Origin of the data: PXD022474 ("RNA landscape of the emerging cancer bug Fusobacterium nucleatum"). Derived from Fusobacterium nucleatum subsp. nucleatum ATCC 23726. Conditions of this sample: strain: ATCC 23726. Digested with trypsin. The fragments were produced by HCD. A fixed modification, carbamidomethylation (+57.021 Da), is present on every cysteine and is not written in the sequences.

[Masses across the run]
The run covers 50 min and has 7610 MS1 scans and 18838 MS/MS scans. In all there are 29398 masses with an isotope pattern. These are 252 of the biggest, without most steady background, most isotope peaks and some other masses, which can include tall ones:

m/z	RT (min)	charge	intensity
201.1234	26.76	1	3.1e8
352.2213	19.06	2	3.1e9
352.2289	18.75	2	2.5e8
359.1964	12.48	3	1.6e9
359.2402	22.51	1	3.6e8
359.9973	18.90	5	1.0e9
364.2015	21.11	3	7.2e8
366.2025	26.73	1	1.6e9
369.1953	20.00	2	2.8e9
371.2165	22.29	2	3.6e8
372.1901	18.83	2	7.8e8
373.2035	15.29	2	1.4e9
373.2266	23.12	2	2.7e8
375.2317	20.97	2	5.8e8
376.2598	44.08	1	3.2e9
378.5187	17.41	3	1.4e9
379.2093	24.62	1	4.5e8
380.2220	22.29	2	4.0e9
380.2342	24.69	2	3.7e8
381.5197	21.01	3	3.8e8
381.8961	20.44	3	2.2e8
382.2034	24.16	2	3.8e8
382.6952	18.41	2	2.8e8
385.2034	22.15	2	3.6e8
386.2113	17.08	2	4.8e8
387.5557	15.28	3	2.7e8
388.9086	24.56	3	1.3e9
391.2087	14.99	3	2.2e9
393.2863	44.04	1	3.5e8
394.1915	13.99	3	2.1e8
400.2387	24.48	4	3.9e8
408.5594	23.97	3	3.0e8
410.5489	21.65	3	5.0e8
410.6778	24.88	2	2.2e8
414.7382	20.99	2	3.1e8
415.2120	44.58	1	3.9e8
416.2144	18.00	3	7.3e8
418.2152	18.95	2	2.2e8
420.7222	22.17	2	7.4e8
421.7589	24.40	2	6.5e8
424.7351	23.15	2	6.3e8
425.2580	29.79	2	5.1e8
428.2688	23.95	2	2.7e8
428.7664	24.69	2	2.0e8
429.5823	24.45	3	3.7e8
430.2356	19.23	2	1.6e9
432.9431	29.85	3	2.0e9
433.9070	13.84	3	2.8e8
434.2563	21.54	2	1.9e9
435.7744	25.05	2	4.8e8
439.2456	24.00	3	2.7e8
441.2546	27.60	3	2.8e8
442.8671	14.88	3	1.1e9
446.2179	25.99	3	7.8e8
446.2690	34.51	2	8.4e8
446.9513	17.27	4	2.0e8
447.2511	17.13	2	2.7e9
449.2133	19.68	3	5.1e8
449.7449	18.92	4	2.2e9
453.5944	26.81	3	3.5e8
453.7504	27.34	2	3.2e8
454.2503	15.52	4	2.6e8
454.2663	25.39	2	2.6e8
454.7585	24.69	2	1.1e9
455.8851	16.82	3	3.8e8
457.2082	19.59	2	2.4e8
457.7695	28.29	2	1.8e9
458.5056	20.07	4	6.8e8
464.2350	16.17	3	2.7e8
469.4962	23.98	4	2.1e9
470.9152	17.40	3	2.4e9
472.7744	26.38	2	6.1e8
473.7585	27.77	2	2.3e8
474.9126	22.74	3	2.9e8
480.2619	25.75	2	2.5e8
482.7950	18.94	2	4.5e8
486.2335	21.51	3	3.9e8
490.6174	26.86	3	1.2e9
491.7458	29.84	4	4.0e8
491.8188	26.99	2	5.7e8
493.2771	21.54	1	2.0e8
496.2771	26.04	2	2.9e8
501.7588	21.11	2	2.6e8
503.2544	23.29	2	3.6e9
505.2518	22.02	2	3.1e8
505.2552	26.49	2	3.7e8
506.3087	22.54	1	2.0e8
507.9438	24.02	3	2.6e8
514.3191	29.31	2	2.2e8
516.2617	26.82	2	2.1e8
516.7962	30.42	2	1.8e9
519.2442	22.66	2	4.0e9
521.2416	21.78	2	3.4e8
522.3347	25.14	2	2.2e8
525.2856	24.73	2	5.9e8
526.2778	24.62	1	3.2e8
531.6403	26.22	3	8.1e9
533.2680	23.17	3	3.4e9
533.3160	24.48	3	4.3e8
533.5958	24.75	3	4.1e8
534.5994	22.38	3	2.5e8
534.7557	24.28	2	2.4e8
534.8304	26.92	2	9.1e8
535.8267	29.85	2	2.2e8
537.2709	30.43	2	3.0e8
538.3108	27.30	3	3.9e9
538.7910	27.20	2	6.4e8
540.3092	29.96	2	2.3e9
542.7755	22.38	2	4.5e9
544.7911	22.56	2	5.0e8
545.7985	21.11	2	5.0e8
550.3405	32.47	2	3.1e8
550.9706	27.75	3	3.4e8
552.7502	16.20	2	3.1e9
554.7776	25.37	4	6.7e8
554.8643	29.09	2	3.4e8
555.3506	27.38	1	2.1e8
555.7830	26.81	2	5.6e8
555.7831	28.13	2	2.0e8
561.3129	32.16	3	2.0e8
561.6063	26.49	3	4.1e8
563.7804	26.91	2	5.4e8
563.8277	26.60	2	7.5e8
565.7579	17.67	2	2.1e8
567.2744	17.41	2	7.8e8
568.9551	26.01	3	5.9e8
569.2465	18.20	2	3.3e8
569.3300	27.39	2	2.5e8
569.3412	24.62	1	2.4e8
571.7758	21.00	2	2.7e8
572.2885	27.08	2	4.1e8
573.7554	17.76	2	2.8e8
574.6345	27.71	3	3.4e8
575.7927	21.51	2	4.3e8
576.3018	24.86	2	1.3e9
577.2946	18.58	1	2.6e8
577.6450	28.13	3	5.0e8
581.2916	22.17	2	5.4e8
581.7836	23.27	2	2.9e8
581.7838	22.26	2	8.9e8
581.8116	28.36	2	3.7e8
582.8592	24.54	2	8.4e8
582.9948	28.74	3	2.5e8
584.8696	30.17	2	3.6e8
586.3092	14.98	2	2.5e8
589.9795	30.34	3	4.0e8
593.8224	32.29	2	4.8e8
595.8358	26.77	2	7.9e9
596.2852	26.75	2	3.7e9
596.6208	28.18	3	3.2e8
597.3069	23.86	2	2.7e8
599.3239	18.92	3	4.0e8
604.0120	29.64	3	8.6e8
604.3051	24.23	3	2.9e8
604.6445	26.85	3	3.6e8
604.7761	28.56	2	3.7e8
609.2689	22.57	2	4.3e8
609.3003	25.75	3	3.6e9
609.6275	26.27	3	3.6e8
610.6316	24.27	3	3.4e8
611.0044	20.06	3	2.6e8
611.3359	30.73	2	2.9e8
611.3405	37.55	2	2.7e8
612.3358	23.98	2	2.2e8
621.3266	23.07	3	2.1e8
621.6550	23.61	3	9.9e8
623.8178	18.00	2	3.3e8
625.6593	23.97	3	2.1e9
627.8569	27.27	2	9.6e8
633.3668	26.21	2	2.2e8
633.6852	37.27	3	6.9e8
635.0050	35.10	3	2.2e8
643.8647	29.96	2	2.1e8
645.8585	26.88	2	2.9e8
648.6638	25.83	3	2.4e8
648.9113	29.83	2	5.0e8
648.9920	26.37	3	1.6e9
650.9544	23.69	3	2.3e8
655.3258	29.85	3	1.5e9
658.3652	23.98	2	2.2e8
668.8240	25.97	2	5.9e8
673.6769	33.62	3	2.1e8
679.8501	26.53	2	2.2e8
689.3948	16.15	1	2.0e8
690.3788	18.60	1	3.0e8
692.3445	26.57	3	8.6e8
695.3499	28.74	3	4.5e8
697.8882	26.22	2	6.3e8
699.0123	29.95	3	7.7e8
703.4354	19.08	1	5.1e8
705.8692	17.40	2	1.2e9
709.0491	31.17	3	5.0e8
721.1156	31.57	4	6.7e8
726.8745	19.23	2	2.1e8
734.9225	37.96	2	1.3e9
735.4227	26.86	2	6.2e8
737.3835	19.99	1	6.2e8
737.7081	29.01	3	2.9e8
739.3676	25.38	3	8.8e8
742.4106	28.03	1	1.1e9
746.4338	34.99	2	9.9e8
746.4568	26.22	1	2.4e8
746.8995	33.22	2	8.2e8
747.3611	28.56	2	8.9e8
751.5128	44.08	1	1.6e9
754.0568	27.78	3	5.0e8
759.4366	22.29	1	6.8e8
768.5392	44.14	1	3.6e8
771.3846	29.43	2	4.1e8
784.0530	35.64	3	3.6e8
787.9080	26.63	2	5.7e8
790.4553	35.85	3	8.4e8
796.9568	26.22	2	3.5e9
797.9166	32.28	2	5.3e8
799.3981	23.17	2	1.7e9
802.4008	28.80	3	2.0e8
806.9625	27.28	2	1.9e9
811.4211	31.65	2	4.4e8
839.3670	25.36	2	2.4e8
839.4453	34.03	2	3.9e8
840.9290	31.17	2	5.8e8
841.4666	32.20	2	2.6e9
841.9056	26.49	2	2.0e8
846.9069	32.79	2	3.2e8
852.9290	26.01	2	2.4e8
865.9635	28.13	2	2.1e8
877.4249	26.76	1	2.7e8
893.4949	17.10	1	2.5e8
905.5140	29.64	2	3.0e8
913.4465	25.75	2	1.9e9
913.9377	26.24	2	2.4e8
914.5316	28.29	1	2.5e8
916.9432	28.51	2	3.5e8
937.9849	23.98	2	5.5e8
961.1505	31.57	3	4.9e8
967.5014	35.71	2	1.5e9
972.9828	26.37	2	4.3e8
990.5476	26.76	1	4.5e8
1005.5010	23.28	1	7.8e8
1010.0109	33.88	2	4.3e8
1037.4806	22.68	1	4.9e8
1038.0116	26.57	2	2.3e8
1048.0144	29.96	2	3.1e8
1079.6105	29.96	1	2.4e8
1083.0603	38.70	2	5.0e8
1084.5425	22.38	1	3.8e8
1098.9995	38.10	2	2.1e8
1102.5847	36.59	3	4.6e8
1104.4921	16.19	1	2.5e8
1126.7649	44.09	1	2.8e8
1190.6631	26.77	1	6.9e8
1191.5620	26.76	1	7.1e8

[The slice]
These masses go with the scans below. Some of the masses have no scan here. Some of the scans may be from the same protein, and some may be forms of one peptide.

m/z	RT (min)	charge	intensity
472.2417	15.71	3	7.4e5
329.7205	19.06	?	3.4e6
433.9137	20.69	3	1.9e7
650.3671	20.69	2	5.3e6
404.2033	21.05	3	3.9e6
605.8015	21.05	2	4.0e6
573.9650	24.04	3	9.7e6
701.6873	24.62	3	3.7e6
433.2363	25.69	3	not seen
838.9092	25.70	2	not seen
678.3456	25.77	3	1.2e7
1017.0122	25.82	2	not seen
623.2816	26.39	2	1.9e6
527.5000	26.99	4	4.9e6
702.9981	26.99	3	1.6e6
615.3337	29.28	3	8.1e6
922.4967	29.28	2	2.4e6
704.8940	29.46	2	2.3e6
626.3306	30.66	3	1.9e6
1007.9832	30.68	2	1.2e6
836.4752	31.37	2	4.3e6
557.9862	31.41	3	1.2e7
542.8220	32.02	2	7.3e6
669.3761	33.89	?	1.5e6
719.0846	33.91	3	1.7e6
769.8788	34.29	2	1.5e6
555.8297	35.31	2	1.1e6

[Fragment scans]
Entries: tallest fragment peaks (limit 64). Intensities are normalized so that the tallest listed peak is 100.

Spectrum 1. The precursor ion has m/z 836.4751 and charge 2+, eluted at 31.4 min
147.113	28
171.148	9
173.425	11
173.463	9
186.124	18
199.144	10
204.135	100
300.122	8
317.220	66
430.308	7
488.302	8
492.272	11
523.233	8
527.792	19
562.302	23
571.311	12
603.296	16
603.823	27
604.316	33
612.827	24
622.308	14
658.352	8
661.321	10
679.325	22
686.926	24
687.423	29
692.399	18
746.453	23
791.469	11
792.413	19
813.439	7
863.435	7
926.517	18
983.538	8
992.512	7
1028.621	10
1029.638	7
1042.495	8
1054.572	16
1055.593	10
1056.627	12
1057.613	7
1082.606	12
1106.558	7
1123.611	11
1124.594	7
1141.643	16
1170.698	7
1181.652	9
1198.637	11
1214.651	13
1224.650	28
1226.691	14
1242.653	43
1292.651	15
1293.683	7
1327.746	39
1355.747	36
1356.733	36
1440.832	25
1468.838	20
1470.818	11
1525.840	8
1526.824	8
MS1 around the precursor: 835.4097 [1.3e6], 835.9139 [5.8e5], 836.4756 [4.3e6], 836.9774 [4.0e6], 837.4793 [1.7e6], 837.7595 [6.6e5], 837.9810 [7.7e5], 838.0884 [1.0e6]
Assigned peaks: y1 (147.113), y2-H2O (186.124), y2 (204.135), b3 (300.122), y3 (317.220), y4 (430.308), b9^2 (492.272), b10^2 (527.792), b11-H2O^2 (562.302), b11^2 (571.311), b5 (603.296), b12-H2O^2 (612.827), y13^2 (686.926), y13^2 M+1 (687.423), y8 (746.453), b7 (813.439), b8 (926.517), b9 (983.538), b10 (1054.572), b11-H2O (1123.611), b11-NH3 (1124.594), b12-H2O (1224.650), b12 (1242.653), a13 (1327.746), b13 (1355.747), a14 (1440.832), b14 (1468.838), y14-NH3 (1470.818), b15 (1525.840)
Peptide call: SPDFRPLIGASTIIGK
Assignment confidence: secure
Could also be: none close
Source protein: Nucleotide sugar dehydrogenase (wbtE, D5RFH2)

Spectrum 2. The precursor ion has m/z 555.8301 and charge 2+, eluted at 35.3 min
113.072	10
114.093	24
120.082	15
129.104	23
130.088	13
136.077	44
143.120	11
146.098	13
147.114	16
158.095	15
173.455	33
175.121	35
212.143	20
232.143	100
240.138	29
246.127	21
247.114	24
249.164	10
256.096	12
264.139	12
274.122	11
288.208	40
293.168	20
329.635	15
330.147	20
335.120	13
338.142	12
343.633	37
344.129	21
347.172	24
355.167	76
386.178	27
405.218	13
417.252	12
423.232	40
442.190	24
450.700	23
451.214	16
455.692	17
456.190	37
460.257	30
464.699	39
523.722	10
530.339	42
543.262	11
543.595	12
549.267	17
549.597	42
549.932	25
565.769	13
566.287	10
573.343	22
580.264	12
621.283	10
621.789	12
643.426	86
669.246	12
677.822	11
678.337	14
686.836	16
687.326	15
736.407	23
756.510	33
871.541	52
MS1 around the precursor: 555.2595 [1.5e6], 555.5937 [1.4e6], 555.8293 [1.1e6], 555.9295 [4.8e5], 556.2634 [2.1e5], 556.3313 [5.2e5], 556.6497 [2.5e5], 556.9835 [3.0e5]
Assigned peaks: y1-NH3 (158.095), y1 (175.121), a2 (212.143), b2 (240.138), y2 (288.208), b3-NH3 (338.142), b3 (355.167), y3 (417.252), y4 (530.339), y5 (643.426), y6 (756.510), y7 (871.541)
Peptide call: (+26.02)-VNDIILELR
Assignment confidence: probable
Could also be: none close
Source protein: Nucleotide sugar dehydrogenase (wbtE, D5RFH2)

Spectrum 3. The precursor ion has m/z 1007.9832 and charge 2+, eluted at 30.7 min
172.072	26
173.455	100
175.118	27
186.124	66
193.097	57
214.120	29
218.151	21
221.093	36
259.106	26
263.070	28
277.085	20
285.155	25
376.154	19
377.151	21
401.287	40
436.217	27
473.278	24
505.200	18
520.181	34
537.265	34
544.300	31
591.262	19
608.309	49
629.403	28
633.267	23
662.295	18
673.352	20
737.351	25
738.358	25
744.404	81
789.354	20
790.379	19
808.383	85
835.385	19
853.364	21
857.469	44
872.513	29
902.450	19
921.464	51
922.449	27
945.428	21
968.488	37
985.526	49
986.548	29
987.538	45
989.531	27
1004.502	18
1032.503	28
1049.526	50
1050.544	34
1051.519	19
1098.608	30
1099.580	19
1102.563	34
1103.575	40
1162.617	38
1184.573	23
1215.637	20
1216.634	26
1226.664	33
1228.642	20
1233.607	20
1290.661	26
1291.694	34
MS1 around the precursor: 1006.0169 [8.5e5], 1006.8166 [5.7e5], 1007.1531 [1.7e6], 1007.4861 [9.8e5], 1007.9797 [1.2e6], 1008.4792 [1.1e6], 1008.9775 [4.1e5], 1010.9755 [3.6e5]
Assigned peaks: a2 (193.097), y2 (218.151), b2 (221.093), internal IDM(+15.99) (376.154), y4 (436.217), y5 (537.265), y6 (608.309), y7-CH4SO (673.352), y7 (737.351), y8-H2O (790.379), y8 (808.383), y9-CH4SO (857.469), y9 (921.464), y10-CH4SO (985.526), y10-NH3 (1032.503), y10 (1049.526), y11-CH4SO (1098.608), y11 (1162.617), y12-H2O (1215.637), y12-NH3 (1216.634), y13-CH4SO (1226.664), y13 (1290.661)
Peptide call: GYIDM(+15.99)EGAIQIAEATM(+15.99)AAK
Assignment confidence: probable
Could also be: none close
Source protein: Glutaconyl-CoA decarboxylase subunit alpha (gcdA, D5RC23)

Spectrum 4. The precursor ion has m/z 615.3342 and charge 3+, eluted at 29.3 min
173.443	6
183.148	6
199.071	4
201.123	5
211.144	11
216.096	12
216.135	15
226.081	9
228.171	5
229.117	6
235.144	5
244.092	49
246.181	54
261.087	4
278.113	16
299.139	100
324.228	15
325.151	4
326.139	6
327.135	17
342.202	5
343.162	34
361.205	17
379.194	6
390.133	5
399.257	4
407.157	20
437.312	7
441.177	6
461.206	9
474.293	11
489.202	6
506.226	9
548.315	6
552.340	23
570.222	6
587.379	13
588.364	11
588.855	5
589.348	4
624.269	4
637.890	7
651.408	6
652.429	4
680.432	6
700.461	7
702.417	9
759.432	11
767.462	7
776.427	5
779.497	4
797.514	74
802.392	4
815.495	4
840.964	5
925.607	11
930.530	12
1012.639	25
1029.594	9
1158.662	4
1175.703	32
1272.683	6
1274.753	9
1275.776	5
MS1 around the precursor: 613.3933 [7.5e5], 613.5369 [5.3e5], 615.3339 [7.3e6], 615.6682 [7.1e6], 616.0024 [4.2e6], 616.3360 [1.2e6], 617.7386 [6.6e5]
Assigned peaks: internal PL-CO (183.148), internal EV-CO (201.123), internal PL (211.144), internal NE-CO (216.096), internal SK (216.135), internal NE-H2O (226.081), y2-H2O (228.171), internal EV (229.117), internal NE (244.092), y2 (246.181), internal YN (278.113), a2 (299.139), internal PLL (324.228), internal NEV-H2O (325.151), b2 (327.135), internal LID (342.202), internal NEV (343.162), y3 (361.205), y7^2 (399.257), internal YNE (407.157), internal PLLI (437.312), b3 (441.177), y4 (474.293), internal YNEV (506.226), internal PLLID (552.340), b4 (570.222), y5 (587.379), y11^2 (637.890), internal PLLIDV (651.408), y6 (700.461), y12^2 (702.417), y13^2 (759.432), y7-H2O (779.497), y7 (797.514), y14^2 (840.964), y8 (925.607), y9 (1012.639), y10 (1175.703)
Peptide call: YYNEVYSKPLLIDVK
Assignment confidence: secure
Could also be: none close
Source protein: Nucleotide sugar dehydrogenase (wbtE, D5RFH2)

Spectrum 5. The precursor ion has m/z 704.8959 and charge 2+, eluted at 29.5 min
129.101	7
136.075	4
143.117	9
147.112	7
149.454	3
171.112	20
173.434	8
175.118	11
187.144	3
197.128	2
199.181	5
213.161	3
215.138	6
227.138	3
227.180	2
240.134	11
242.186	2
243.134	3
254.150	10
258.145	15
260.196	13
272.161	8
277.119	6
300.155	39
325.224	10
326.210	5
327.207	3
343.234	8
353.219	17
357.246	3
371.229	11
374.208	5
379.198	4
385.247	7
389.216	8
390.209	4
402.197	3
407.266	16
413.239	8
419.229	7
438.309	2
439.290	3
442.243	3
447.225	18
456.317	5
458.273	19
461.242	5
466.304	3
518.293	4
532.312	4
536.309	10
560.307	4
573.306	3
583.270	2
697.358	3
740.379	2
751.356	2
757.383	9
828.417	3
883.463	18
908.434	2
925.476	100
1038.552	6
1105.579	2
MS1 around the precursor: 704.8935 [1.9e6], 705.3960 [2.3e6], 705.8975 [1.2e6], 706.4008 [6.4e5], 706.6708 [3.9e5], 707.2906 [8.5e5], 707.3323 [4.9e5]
Assigned peaks: a2 (129.101), y1 (175.118), b3-H2O (240.134), internal PGV (254.150), b3 (258.145), internal GTL (272.161), a4 (343.234), b4-H2O (353.219), b4 (371.229), y7^2 (379.198), internal GTLI (385.247), y3 (389.216), b5-H2O (466.304), internal PGVDVD (583.270), y7 (757.383), y8 (828.417), y9-NH3 (908.434), y9 (925.476), y10 (1038.552)
Peptide call: VGTLIPAPGVDVDR
Assignment confidence: secure
Could also be: none close
Source protein: Protein translocase subunit SecY (secY, D5RFA9)

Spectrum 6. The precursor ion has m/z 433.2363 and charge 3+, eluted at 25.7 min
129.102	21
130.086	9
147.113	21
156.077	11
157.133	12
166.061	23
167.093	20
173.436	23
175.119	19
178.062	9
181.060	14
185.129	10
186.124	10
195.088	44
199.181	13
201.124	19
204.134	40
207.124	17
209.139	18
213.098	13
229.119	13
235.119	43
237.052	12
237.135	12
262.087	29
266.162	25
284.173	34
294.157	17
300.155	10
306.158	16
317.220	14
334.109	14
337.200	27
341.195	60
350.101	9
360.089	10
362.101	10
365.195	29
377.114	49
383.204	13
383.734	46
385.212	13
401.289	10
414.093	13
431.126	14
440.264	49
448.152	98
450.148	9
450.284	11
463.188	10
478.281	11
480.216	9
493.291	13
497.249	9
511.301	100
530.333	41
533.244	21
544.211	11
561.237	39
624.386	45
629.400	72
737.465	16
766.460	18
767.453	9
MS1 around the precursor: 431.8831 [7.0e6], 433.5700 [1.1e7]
Assigned peaks: y1-H2O (129.102), y1-NH3 (130.086), y1 (147.113), b2 (262.087), y2-H2O (266.162), y2 (284.173), internal VGH (294.157), internal DAI (300.155), internal M(+15.99)DA (334.109), y3 (341.195), b3-NH3 (360.089), internal AVGH (365.195), b3 (377.114), b4-NH3 (431.126), y4 (440.264), b4 (448.152), y5 (511.301), a5 (533.244), b5-NH3 (544.211), b5 (561.237), y6 (624.386), y7 (737.465)
Peptide call: NM(+15.99)DAIIIAVGHK
Assignment confidence: secure
Could also be: none close
Source protein: Nucleotide sugar dehydrogenase (wbtE, D5RFH2)

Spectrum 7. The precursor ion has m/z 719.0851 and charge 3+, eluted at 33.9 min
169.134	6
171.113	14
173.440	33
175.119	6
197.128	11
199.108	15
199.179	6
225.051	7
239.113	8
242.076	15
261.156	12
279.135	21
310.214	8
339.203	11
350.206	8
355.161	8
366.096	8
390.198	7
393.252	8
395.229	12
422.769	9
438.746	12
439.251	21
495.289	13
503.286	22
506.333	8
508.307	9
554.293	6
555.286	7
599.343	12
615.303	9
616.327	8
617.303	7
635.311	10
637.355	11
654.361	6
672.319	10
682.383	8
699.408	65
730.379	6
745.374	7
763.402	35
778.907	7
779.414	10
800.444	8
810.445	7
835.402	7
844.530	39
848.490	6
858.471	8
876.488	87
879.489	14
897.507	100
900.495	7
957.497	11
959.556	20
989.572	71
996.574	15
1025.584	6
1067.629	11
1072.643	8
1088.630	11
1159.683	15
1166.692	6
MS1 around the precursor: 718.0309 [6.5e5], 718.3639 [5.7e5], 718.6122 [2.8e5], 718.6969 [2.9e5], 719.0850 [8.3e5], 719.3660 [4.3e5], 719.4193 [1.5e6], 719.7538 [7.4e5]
Assigned peaks: internal VP-CO (169.134), internal VA (171.113), internal VP (197.128), internal PT (199.108), y2 (261.156), internal PVL (310.214), y6^2 (350.206), y3 (390.198), internal VPTP (395.229), b8^2 (438.746), b9^2 (495.289), y4 (503.286), b6 (616.327), internal PTPVLE (637.355), y6-NH3 (682.383), y6 (699.408), b7 (763.402), y7 (800.444), a8 (848.490), b8-H2O (858.471), b8 (876.488), y8-H2O (879.489), y8 (897.507), b9 (989.572), y9 (996.574), y10 (1067.629), b10 (1088.630), b11 (1159.683), y11 (1166.692)
Peptide call: KISEASFIIVAVPTPVLENK
Assignment confidence: secure
Could also be: none close
Source protein: Nucleotide sugar dehydrogenase (wbtE, D5RFH2)

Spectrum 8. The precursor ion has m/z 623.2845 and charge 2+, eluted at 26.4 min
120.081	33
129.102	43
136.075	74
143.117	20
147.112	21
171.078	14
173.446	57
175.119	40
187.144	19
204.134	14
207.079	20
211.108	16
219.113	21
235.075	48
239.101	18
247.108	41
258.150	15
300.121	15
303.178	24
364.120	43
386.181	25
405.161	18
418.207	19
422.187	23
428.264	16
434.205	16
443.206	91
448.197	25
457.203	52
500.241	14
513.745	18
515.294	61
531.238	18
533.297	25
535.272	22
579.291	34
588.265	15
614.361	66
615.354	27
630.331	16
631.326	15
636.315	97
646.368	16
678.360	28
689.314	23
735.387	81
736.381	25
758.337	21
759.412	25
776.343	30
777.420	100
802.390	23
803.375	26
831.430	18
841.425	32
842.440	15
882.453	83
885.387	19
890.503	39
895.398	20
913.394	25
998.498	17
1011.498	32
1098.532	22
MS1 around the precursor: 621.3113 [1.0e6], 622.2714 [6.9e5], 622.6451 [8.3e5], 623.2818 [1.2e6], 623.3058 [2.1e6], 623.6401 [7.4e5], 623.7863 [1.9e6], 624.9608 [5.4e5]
Assigned peaks: immonium F (120.081), b2-CH4SO (171.078), y1 (175.119), a2 (207.079), b2 (235.075), b3-CH4SO (300.121), b3 (364.120), y3-NH3 (405.161), y3 (422.187), y4 (535.272), y5 (636.315), y6 (735.387), y7 (882.453), y8 (1011.498), y9 (1098.532)
Peptide call: M(+15.99)SEFVTLCSR
Assignment confidence: secure
Could also be: none close
Source protein: Glutaconyl-CoA decarboxylase subunit alpha (gcdA, D5RC23)

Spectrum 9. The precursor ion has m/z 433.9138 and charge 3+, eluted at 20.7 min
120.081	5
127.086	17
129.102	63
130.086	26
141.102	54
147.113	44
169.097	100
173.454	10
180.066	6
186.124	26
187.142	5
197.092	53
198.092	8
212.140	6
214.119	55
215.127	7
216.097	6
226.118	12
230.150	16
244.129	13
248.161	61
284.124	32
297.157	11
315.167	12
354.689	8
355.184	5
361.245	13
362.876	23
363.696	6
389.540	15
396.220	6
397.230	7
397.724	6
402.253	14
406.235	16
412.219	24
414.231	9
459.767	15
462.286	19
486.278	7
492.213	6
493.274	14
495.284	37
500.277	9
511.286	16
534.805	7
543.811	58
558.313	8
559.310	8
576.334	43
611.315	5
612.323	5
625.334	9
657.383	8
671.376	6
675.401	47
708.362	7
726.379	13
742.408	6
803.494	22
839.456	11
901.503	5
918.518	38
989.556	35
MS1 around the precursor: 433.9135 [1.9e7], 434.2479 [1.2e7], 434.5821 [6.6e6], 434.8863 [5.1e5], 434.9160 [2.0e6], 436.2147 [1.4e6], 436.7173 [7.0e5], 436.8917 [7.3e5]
Assigned peaks: y1-H2O (129.102), y1-NH3 (130.086), internal PA-CO (141.102), y1 (147.113), internal PA (169.097), a2 (186.124), b2-NH3 (197.092), b2 (214.119), internal NT (216.097), y2-H2O (230.150), internal DK (244.129), y2 (248.161), internal PAD (284.124), internal ADK (315.167), y3 (361.245), y10^3 (362.876), y7^2 (402.253), internal PADK (412.219), internal ADKV (414.231), y8^2 (459.767), y4 (462.286), y9-H2O^2 (486.278), y9^2 (495.284), internal PADKV (511.286), y10-H2O^2 (534.805), y10^2 (543.811), y5-NH3 (559.310), y5 (576.334), b6 (625.334), y6-H2O (657.383), y6 (675.401), y7 (803.494), y8-NH3 (901.503), y8 (918.518), y9 (989.556)
Peptide call: VNPADKVNTLTK
Assignment confidence: secure
Could also be: none close
Source protein: Nucleotide sugar dehydrogenase (wbtE, D5RFH2)

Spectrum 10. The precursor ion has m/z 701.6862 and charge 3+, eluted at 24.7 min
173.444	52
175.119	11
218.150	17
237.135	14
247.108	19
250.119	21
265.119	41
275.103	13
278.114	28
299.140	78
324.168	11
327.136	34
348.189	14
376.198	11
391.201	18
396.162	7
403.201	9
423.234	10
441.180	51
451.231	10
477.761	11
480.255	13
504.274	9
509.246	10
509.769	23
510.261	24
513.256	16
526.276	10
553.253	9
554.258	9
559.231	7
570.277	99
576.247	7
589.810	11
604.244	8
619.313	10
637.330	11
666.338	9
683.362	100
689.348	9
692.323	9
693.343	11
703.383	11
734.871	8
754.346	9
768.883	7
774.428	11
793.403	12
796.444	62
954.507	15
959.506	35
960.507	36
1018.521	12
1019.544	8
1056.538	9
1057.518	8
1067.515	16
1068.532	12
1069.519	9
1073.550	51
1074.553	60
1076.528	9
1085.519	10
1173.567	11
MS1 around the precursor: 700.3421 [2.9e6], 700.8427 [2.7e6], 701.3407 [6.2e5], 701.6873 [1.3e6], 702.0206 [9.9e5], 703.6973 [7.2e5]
Assigned peaks: y2 (218.150), a2 (265.119), b2-H2O (275.103), y9-CH4SO^2 (477.761), y9^2 (509.769), y12^2 (666.338), y6 (703.383), y13^2 (734.871), b7-H2O (754.346), y7 (774.428), y9 (1018.521), a10 (1057.518), b10-H2O (1067.515), b10 (1085.519)
Peptide call: EYGVSVHVVDPM(+15.99)ADKIEAK
Assignment confidence: probable
Could also be: none close
Source protein: Nucleotide sugar dehydrogenase (wbtE, D5RFH2)

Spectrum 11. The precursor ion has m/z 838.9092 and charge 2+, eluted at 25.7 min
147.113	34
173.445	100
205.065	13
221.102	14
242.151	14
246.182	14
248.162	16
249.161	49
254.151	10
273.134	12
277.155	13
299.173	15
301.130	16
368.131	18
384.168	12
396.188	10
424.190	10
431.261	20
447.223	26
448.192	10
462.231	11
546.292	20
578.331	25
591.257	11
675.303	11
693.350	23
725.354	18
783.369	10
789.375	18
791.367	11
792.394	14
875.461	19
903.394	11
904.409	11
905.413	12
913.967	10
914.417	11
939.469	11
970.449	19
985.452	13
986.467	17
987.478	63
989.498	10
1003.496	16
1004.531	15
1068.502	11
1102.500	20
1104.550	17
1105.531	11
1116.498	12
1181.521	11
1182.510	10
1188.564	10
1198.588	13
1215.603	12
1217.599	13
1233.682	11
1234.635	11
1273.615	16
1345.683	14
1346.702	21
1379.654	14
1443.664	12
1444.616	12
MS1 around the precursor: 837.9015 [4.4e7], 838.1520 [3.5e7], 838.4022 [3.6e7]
Assigned peaks: y1 (147.113), a2 (249.161), b2 (277.155), internal LQG (299.173), y4 (447.223), b4 (462.231), y5 (546.292), y7 (789.375), y9-NH3 (970.449), b9-NH3 (985.452), y9 (987.478), y10 (1102.500), y11 (1215.603)
Peptide call: YLQGIDPTNEVGNEK
Assignment confidence: secure
Could also be: none close
Source protein: Nucleotide sugar dehydrogenase (wbtE, D5RFH2)

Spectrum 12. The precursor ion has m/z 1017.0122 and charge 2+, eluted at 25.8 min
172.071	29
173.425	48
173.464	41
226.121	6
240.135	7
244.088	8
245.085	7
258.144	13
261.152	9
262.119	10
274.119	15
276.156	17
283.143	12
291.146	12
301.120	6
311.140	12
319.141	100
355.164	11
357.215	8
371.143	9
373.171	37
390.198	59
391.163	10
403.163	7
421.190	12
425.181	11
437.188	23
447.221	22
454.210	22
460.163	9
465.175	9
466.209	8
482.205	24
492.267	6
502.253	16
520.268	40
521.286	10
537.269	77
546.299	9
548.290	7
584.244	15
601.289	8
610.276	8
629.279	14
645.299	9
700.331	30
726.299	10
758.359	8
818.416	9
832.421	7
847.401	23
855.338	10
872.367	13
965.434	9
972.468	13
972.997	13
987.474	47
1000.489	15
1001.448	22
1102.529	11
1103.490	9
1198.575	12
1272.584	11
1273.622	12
Relative to scan 11, the neutral mass is about 356.21 Da heavier. Recurring here: that scan's y4, y5 and y9.
Assigned peaks: y2-H2O (258.144), y2 (276.156), b3 (357.215), y3-NH3 (373.171), y3 (390.198), y4 (447.221), b4 (520.268), y5 (546.299), y9 (987.474), y11-NH3 (1198.575)
Peptide call: IDKYLQGIDPTNEVGNEK
Assignment confidence: probable
Could also be: none close
Source protein: Nucleotide sugar dehydrogenase (wbtE, D5RFH2)

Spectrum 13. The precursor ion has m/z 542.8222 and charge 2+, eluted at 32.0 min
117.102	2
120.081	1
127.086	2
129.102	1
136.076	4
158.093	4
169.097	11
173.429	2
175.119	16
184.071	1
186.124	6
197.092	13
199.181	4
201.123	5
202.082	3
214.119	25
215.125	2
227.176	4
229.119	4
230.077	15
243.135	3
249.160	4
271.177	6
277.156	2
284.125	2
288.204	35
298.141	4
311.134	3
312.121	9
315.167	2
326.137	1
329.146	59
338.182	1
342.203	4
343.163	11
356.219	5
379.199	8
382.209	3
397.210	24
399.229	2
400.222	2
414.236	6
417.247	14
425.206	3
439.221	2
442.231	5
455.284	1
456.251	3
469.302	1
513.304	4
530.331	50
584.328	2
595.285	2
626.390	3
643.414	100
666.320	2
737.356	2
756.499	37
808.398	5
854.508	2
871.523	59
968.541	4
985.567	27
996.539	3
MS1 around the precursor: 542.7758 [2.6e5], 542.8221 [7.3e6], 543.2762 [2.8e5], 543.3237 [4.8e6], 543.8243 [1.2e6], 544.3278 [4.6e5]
Against scan 2, this peptide measures about 26.02 Da lighter. Shared peaks include scan 2's y1, y2, y3, y4, y5, y6 and y7. Moved by the same mass: scan 2's b2 to 214.119, b3 to 329.146.
Assigned peaks: y1-NH3 (158.093), y1 (175.119), a2 (186.124), b2-NH3 (197.092), internal II-CO (199.181), internal DI-CO (201.123), internal ND-CO (202.082), b2 (214.119), internal II (227.176), internal DI (229.119), internal ND (230.077), internal LE (243.135), y2-NH3 (271.177), y2 (288.204), b3-H2O (311.134), b3-NH3 (312.121), b3 (329.146), internal DII (342.203), internal NDI (343.163), internal ILE (356.219), y3-NH3 (400.222), a4 (414.236), y3 (417.247), b4-NH3 (425.206), b4 (442.231), internal DIIL (455.284), internal IILE (469.302), y4-NH3 (513.304), y4 (530.331), y5-NH3 (626.390), y5 (643.414), y6 (756.499), y7-NH3 (854.508), y7 (871.523), y8-NH3 (968.541), y8 (985.567)
Peptide call: VNDIILELR
Assignment confidence: secure
Could also be: none close
Source protein: Nucleotide sugar dehydrogenase (wbtE, D5RFH2)

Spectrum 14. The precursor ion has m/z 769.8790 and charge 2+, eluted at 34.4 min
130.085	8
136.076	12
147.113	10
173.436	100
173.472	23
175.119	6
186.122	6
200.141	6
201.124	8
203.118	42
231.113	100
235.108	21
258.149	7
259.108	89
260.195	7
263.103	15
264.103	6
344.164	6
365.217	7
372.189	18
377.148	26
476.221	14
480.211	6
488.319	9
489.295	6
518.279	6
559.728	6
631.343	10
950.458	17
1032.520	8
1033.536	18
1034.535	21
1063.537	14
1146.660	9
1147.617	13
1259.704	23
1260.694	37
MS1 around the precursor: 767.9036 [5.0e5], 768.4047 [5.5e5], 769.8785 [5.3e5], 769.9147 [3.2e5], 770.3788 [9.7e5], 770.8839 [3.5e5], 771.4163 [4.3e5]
Assigned peaks: y1-NH3 (130.085), y1 (147.113), a2 (235.108), y2-H2O (258.149), b2 (263.103), b3 (377.148), b4 (476.221), y5 (631.343), y8 (950.458), y9 (1063.537)
Peptide call: DFNVIGFDLNQEK
Assignment confidence: secure
Could also be: none close
Source protein: Nucleotide sugar dehydrogenase (wbtE, D5RFH2)

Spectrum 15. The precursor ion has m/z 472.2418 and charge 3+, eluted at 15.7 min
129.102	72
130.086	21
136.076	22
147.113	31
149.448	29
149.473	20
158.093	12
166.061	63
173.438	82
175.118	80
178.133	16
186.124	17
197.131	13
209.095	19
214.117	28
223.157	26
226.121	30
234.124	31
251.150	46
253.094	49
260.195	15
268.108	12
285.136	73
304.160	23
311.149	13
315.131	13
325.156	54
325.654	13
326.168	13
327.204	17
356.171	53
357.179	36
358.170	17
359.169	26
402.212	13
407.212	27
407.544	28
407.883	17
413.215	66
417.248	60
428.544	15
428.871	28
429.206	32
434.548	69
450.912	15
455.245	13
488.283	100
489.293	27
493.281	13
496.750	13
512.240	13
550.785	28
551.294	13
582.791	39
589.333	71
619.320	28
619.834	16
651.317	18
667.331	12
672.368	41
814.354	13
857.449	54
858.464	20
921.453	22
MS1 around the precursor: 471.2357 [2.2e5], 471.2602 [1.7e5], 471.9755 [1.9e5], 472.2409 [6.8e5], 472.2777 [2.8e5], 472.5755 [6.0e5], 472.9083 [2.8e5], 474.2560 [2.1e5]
Assigned peaks: y1-NH3 (158.093), y1 (175.118), a2 (223.157), b2 (251.150), y2 (304.160), y3 (417.248), internal DKGQ (429.206), y11^3 (434.548), p-CH4SO^3 (450.912), y4 (488.283), b5 (551.294), y10^2 (582.791), y5 (589.333), y11-CH4SO^2 (619.320), y11^2 (651.317), y6-CH4SO (672.368), y8-CH4SO (857.449), y8 (921.453)
Peptide call: IHDKGQM(+15.99)TALER
Assignment confidence: secure
Could also be: none close
Source protein: Glutaconyl-CoA decarboxylase subunit alpha (gcdA, D5RC23)

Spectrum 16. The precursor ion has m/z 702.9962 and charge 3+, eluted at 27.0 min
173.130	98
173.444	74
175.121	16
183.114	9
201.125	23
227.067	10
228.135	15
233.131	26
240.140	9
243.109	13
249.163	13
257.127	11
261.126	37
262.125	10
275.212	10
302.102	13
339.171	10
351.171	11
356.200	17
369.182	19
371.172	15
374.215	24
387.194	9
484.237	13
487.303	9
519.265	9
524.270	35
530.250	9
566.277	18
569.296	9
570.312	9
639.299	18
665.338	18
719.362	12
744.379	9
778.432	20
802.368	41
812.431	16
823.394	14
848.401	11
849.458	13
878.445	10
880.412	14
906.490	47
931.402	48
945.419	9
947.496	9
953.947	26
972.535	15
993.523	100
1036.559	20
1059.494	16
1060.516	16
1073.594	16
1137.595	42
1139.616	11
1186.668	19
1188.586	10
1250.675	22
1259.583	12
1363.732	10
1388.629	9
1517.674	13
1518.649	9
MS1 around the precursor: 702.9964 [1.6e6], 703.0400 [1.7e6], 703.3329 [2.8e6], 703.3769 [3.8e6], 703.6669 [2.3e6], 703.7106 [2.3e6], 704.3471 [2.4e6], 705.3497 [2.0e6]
Assigned peaks: a2 (173.130), y1 (175.121), b2-H2O (183.114), b2 (201.125), internal KEE-H2O (369.182), internal KEE (387.194), internal FNKE (519.265), y3 (524.270), y7^2 (530.250), y4 (639.299), y5 (802.368), y12^2 (823.394), y13^2 (880.412), y6 (931.402), y14-NH3^2 (945.419), y14^2 (953.947), y7 (1059.494), y9 (1259.583), y10 (1388.629), y11 (1517.674)
Peptide call: SIFNKEEAEKEYDYWR
Assignment confidence: secure
Could also be: none close
Source protein: Nucleotide sugar dehydrogenase (wbtE, D5RFH2)

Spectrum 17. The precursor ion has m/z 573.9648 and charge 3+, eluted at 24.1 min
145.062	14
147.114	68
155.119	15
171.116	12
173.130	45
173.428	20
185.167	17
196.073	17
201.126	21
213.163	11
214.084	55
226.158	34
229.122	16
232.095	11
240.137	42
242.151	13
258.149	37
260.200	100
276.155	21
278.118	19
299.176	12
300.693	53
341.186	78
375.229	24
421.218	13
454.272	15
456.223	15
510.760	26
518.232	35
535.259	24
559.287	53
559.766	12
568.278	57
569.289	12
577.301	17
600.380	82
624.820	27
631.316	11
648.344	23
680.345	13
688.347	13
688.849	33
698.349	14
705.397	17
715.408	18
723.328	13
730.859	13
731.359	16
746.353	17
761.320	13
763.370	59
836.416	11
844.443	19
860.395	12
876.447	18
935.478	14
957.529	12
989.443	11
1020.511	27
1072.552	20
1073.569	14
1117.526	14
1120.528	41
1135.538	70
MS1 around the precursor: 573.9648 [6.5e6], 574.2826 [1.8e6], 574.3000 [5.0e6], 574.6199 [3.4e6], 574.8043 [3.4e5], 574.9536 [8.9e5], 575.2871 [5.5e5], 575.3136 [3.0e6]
Assigned peaks: y1 (147.114), internal ID-CO (201.126), internal PK (226.158), internal ID (229.122), b2-H2O (240.137), b2 (258.149), y2 (260.200), internal YN (278.118), y5^2 (300.693), internal DPK (341.186), y3 (375.229), b3 (421.218), internal PKDI (454.272), b4-NH3 (518.232), b4 (535.259), y5 (600.380), b5-NH3 (631.316), b5 (648.344), y6 (715.408), b12^2 (730.859), b12^2 M+1 (731.359), b6-NH3 (746.353), b6 (763.370), y7 (844.443), b7 (876.447), y8 (957.529), y9 (1072.552), b9 (1120.528)
Peptide call: KEYNIDLEDPKDIK
Assignment confidence: secure
Could also be: none close
Source protein: Nucleotide sugar dehydrogenase (wbtE, D5RFH2)

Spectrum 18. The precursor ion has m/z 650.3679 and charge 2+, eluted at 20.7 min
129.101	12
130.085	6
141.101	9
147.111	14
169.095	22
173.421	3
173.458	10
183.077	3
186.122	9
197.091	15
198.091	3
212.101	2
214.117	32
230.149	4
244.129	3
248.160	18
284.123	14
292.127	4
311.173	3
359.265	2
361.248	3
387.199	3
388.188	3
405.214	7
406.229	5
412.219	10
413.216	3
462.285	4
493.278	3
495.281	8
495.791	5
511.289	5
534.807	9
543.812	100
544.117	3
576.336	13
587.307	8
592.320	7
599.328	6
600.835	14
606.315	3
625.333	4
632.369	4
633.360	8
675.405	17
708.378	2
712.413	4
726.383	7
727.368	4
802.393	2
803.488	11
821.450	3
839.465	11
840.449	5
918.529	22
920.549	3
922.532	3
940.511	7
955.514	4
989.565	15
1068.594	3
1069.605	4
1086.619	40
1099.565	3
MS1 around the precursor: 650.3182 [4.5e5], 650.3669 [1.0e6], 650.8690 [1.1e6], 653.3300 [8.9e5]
The same neutral mass as scan 9, at another charge and at about the same time. The peaks in common include scan 9's y4, y5, y6, y7, y8, y9, y9^2 and y10^2.
Assigned peaks: y1-H2O (129.101), y1-NH3 (130.085), internal PA-CO (141.101), y1 (147.111), internal PA (169.095), a2 (186.122), b2-NH3 (197.091), internal NP (212.101), b2 (214.117), y2-H2O (230.149), internal DK (244.129), y2 (248.160), internal PAD (284.123), b3 (311.173), y3 (361.248), internal PADK (412.219), y4 (462.285), y9^2 (495.281), internal PADKV (511.289), y10-H2O^2 (534.807), y10^2 (543.812), y5 (576.336), y11-NH3^2 (592.320), y11^2 (600.835), b6 (625.333), y6 (675.405), y7 (803.488), y8 (918.529), y9 (989.565), y10-H2O (1068.594), y10-NH3 (1069.605), y10 (1086.619)
Peptide call: VNPADKVNTLTK
Assignment confidence: secure
Could also be: none close
Source protein: Nucleotide sugar dehydrogenase (wbtE, D5RFH2)

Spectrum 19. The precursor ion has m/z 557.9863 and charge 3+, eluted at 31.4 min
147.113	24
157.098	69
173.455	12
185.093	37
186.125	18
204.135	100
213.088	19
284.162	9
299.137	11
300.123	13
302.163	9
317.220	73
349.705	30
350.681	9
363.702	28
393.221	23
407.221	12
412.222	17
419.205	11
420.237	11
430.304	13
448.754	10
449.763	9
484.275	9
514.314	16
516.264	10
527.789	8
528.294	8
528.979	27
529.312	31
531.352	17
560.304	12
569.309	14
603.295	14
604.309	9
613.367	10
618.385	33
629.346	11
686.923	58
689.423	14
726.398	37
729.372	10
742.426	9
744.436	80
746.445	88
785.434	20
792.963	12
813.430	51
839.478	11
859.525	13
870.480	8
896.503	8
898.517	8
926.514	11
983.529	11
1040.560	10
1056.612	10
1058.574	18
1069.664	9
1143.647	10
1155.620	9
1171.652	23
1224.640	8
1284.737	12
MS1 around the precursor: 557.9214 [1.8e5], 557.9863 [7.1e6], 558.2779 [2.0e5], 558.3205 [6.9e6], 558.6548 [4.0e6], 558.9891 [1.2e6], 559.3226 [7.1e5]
Same neutral mass as scan 1, in a different charge state and at about the same time. Shared peaks include that scan's b9, b10^2, y1, y2, y3, y4, y8 and y13^2.
Assigned peaks: y1 (147.113), a2 (157.098), b2 (185.093), y2-H2O (186.125), y2 (204.135), internal PD (213.088), b3 (300.123), y3 (317.220), b7^2 (407.221), internal DFR (419.205), y4 (430.304), internal FRPL (514.314), b10^2 (527.789), b10^2 M+1 (528.294), y15^3 (528.979), y15^3 M+1 (529.312), y5 (531.352), b5 (603.295), y6 (618.385), y13^2 (686.923), y7 (689.423), b14-NH3^2 (726.398), y14^2 (744.436), y8 (746.445), a7 (785.434), y15^2 (792.963), b7 (813.430), y9 (859.525), a8 (898.517), b8 (926.514), b9 (983.529), y11 (1069.664), b12-H2O (1224.640)
Peptide call: SPDFRPLIGASTIIGK
Assignment confidence: secure
Could also be: none close
Source protein: Nucleotide sugar dehydrogenase (wbtE, D5RFH2)

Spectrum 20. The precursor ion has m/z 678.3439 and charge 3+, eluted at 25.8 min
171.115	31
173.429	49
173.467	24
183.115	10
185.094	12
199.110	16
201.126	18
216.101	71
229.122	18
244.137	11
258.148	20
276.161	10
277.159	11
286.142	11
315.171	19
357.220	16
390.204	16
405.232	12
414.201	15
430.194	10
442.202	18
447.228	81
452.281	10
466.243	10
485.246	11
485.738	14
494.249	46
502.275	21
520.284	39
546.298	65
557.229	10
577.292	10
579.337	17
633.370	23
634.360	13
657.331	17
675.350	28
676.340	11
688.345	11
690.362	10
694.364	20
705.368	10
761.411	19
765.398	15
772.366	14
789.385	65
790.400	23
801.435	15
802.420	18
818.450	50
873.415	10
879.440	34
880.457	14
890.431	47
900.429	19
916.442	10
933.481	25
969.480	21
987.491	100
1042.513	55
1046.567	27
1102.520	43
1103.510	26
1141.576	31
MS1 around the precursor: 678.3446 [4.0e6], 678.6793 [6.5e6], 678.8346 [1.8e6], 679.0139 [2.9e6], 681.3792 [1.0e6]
The same neutral mass as scan 12, at another charge and at about the same time. Recurring here: scan 12's b3, y2, y3, y4, y5 and y9.
Assigned peaks: internal GI (171.115), internal PT (199.110), a2 (201.126), internal TN (216.101), b2 (229.122), y2-H2O (258.148), y2 (276.161), internal YL (277.159), internal GID (286.142), b3 (357.220), y3 (390.204), internal QGID (414.201), y4-NH3 (430.194), internal PTNE (442.202), y4 (447.228), y9-H2O^2 (485.246), y9-NH3^2 (485.738), y9^2 (494.249), b4-H2O (502.275), b4 (520.284), y5 (546.298), b5 (633.370), y6-H2O (657.331), y6 (675.350), y7-NH3 (772.366), y7 (789.385), b7-NH3 (801.435), b7 (818.450), y8-NH3 (873.415), b16^2 (879.440), y8 (890.431), y9-H2O (969.480), y9 (987.491), b9 (1046.567), y10 (1102.520)
Peptide call: IDKYLQGIDPTNEVGNEK
Assignment confidence: secure
Could also be: none close
Source protein: Nucleotide sugar dehydrogenase (wbtE, D5RFH2)

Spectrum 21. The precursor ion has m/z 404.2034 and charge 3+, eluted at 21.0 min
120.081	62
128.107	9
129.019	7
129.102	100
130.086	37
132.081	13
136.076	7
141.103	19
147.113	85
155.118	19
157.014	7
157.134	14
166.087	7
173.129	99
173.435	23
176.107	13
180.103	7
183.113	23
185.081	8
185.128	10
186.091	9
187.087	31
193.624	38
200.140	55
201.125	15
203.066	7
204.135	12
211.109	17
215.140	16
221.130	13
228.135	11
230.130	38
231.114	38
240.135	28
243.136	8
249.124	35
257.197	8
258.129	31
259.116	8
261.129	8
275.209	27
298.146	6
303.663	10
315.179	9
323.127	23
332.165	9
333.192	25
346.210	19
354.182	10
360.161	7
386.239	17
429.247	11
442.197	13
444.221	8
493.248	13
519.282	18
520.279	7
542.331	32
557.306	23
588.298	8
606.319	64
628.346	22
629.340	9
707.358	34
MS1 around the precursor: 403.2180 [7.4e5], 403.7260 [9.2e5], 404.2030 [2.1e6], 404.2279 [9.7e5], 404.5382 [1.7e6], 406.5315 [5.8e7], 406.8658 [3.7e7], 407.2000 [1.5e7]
Assigned peaks: immonium F (120.081), y1-H2O (129.102), y1-NH3 (130.086), y1 (147.113), y3-H2O^2 (193.624), a2 (200.140), b2-NH3 (211.109), b2 (228.135), y2-H2O (257.197), y2 (275.209), y5^2 (303.663), y6^2 (354.182), y3-H2O (386.239), y4 (519.282), y5-H2O (588.298), y5 (606.319), y6 (707.358)
Peptide call: NLEFTSDEKK
Assignment confidence: secure
Could also be: none close
Source protein: Nucleotide sugar dehydrogenase (wbtE, D5RFH2)

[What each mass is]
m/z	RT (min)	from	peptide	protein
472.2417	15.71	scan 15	IHDKGQM(+15.99)TALER	gcdA
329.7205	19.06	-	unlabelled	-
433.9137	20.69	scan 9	VNPADKVNTLTK	wbtE
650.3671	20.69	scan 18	VNPADKVNTLTK	wbtE
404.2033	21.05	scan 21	NLEFTSDEKK	wbtE
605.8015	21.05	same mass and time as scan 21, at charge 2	NLEFTSDEKK	wbtE
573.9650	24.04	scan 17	KEYNIDLEDPKDIK	wbtE
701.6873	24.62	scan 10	EYGVSVHVVDPM(+15.99)ADKIEAK	wbtE
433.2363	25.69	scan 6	NM(+15.99)DAIIIAVGHK	wbtE
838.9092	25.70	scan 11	YLQGIDPTNEVGNEK	wbtE
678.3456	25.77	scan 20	IDKYLQGIDPTNEVGNEK	wbtE
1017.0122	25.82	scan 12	IDKYLQGIDPTNEVGNEK	wbtE
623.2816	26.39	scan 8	M(+15.99)SEFVTLCSR	gcdA
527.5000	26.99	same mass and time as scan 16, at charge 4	SIFNKEEAEKEYDYWR	wbtE
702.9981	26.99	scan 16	SIFNKEEAEKEYDYWR	wbtE
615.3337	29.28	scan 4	YYNEVYSKPLLIDVK	wbtE
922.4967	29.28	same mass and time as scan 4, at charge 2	YYNEVYSKPLLIDVK	wbtE
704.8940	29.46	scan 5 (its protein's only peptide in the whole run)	VGTLIPAPGVDVDR	secY (rests on one peptide)
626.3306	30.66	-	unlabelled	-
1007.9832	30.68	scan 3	GYIDM(+15.99)EGAIQIAEATM(+15.99)AAK	gcdA
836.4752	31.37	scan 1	SPDFRPLIGASTIIGK	wbtE
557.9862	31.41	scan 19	SPDFRPLIGASTIIGK	wbtE
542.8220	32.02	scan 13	VNDIILELR	wbtE
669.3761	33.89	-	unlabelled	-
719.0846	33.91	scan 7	KISEASFIIVAVPTPVLENK	wbtE
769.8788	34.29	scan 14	DFNVIGFDLNQEK	wbtE
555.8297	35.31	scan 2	(+26.02)-VNDIILELR	wbtE

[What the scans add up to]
- Scans 1, 2, 4, 6, 7, 9, 10, 11, 12, 13, 14, 16, 17, 18, 19, 20 and 21: 13 peptides of Nucleotide sugar dehydrogenase (wbtE, D5RFH2). These scans cover residues 27-57, 63-107, 155-166, 335-388 and 401-431 of its 432 residues.
- Scans 3, 8 and 15: 3 peptides of Glutaconyl-CoA decarboxylase subunit alpha (gcdA, D5RC23). These scans cover residues 54-65, 227-245 and 392-401 of its 584 residues.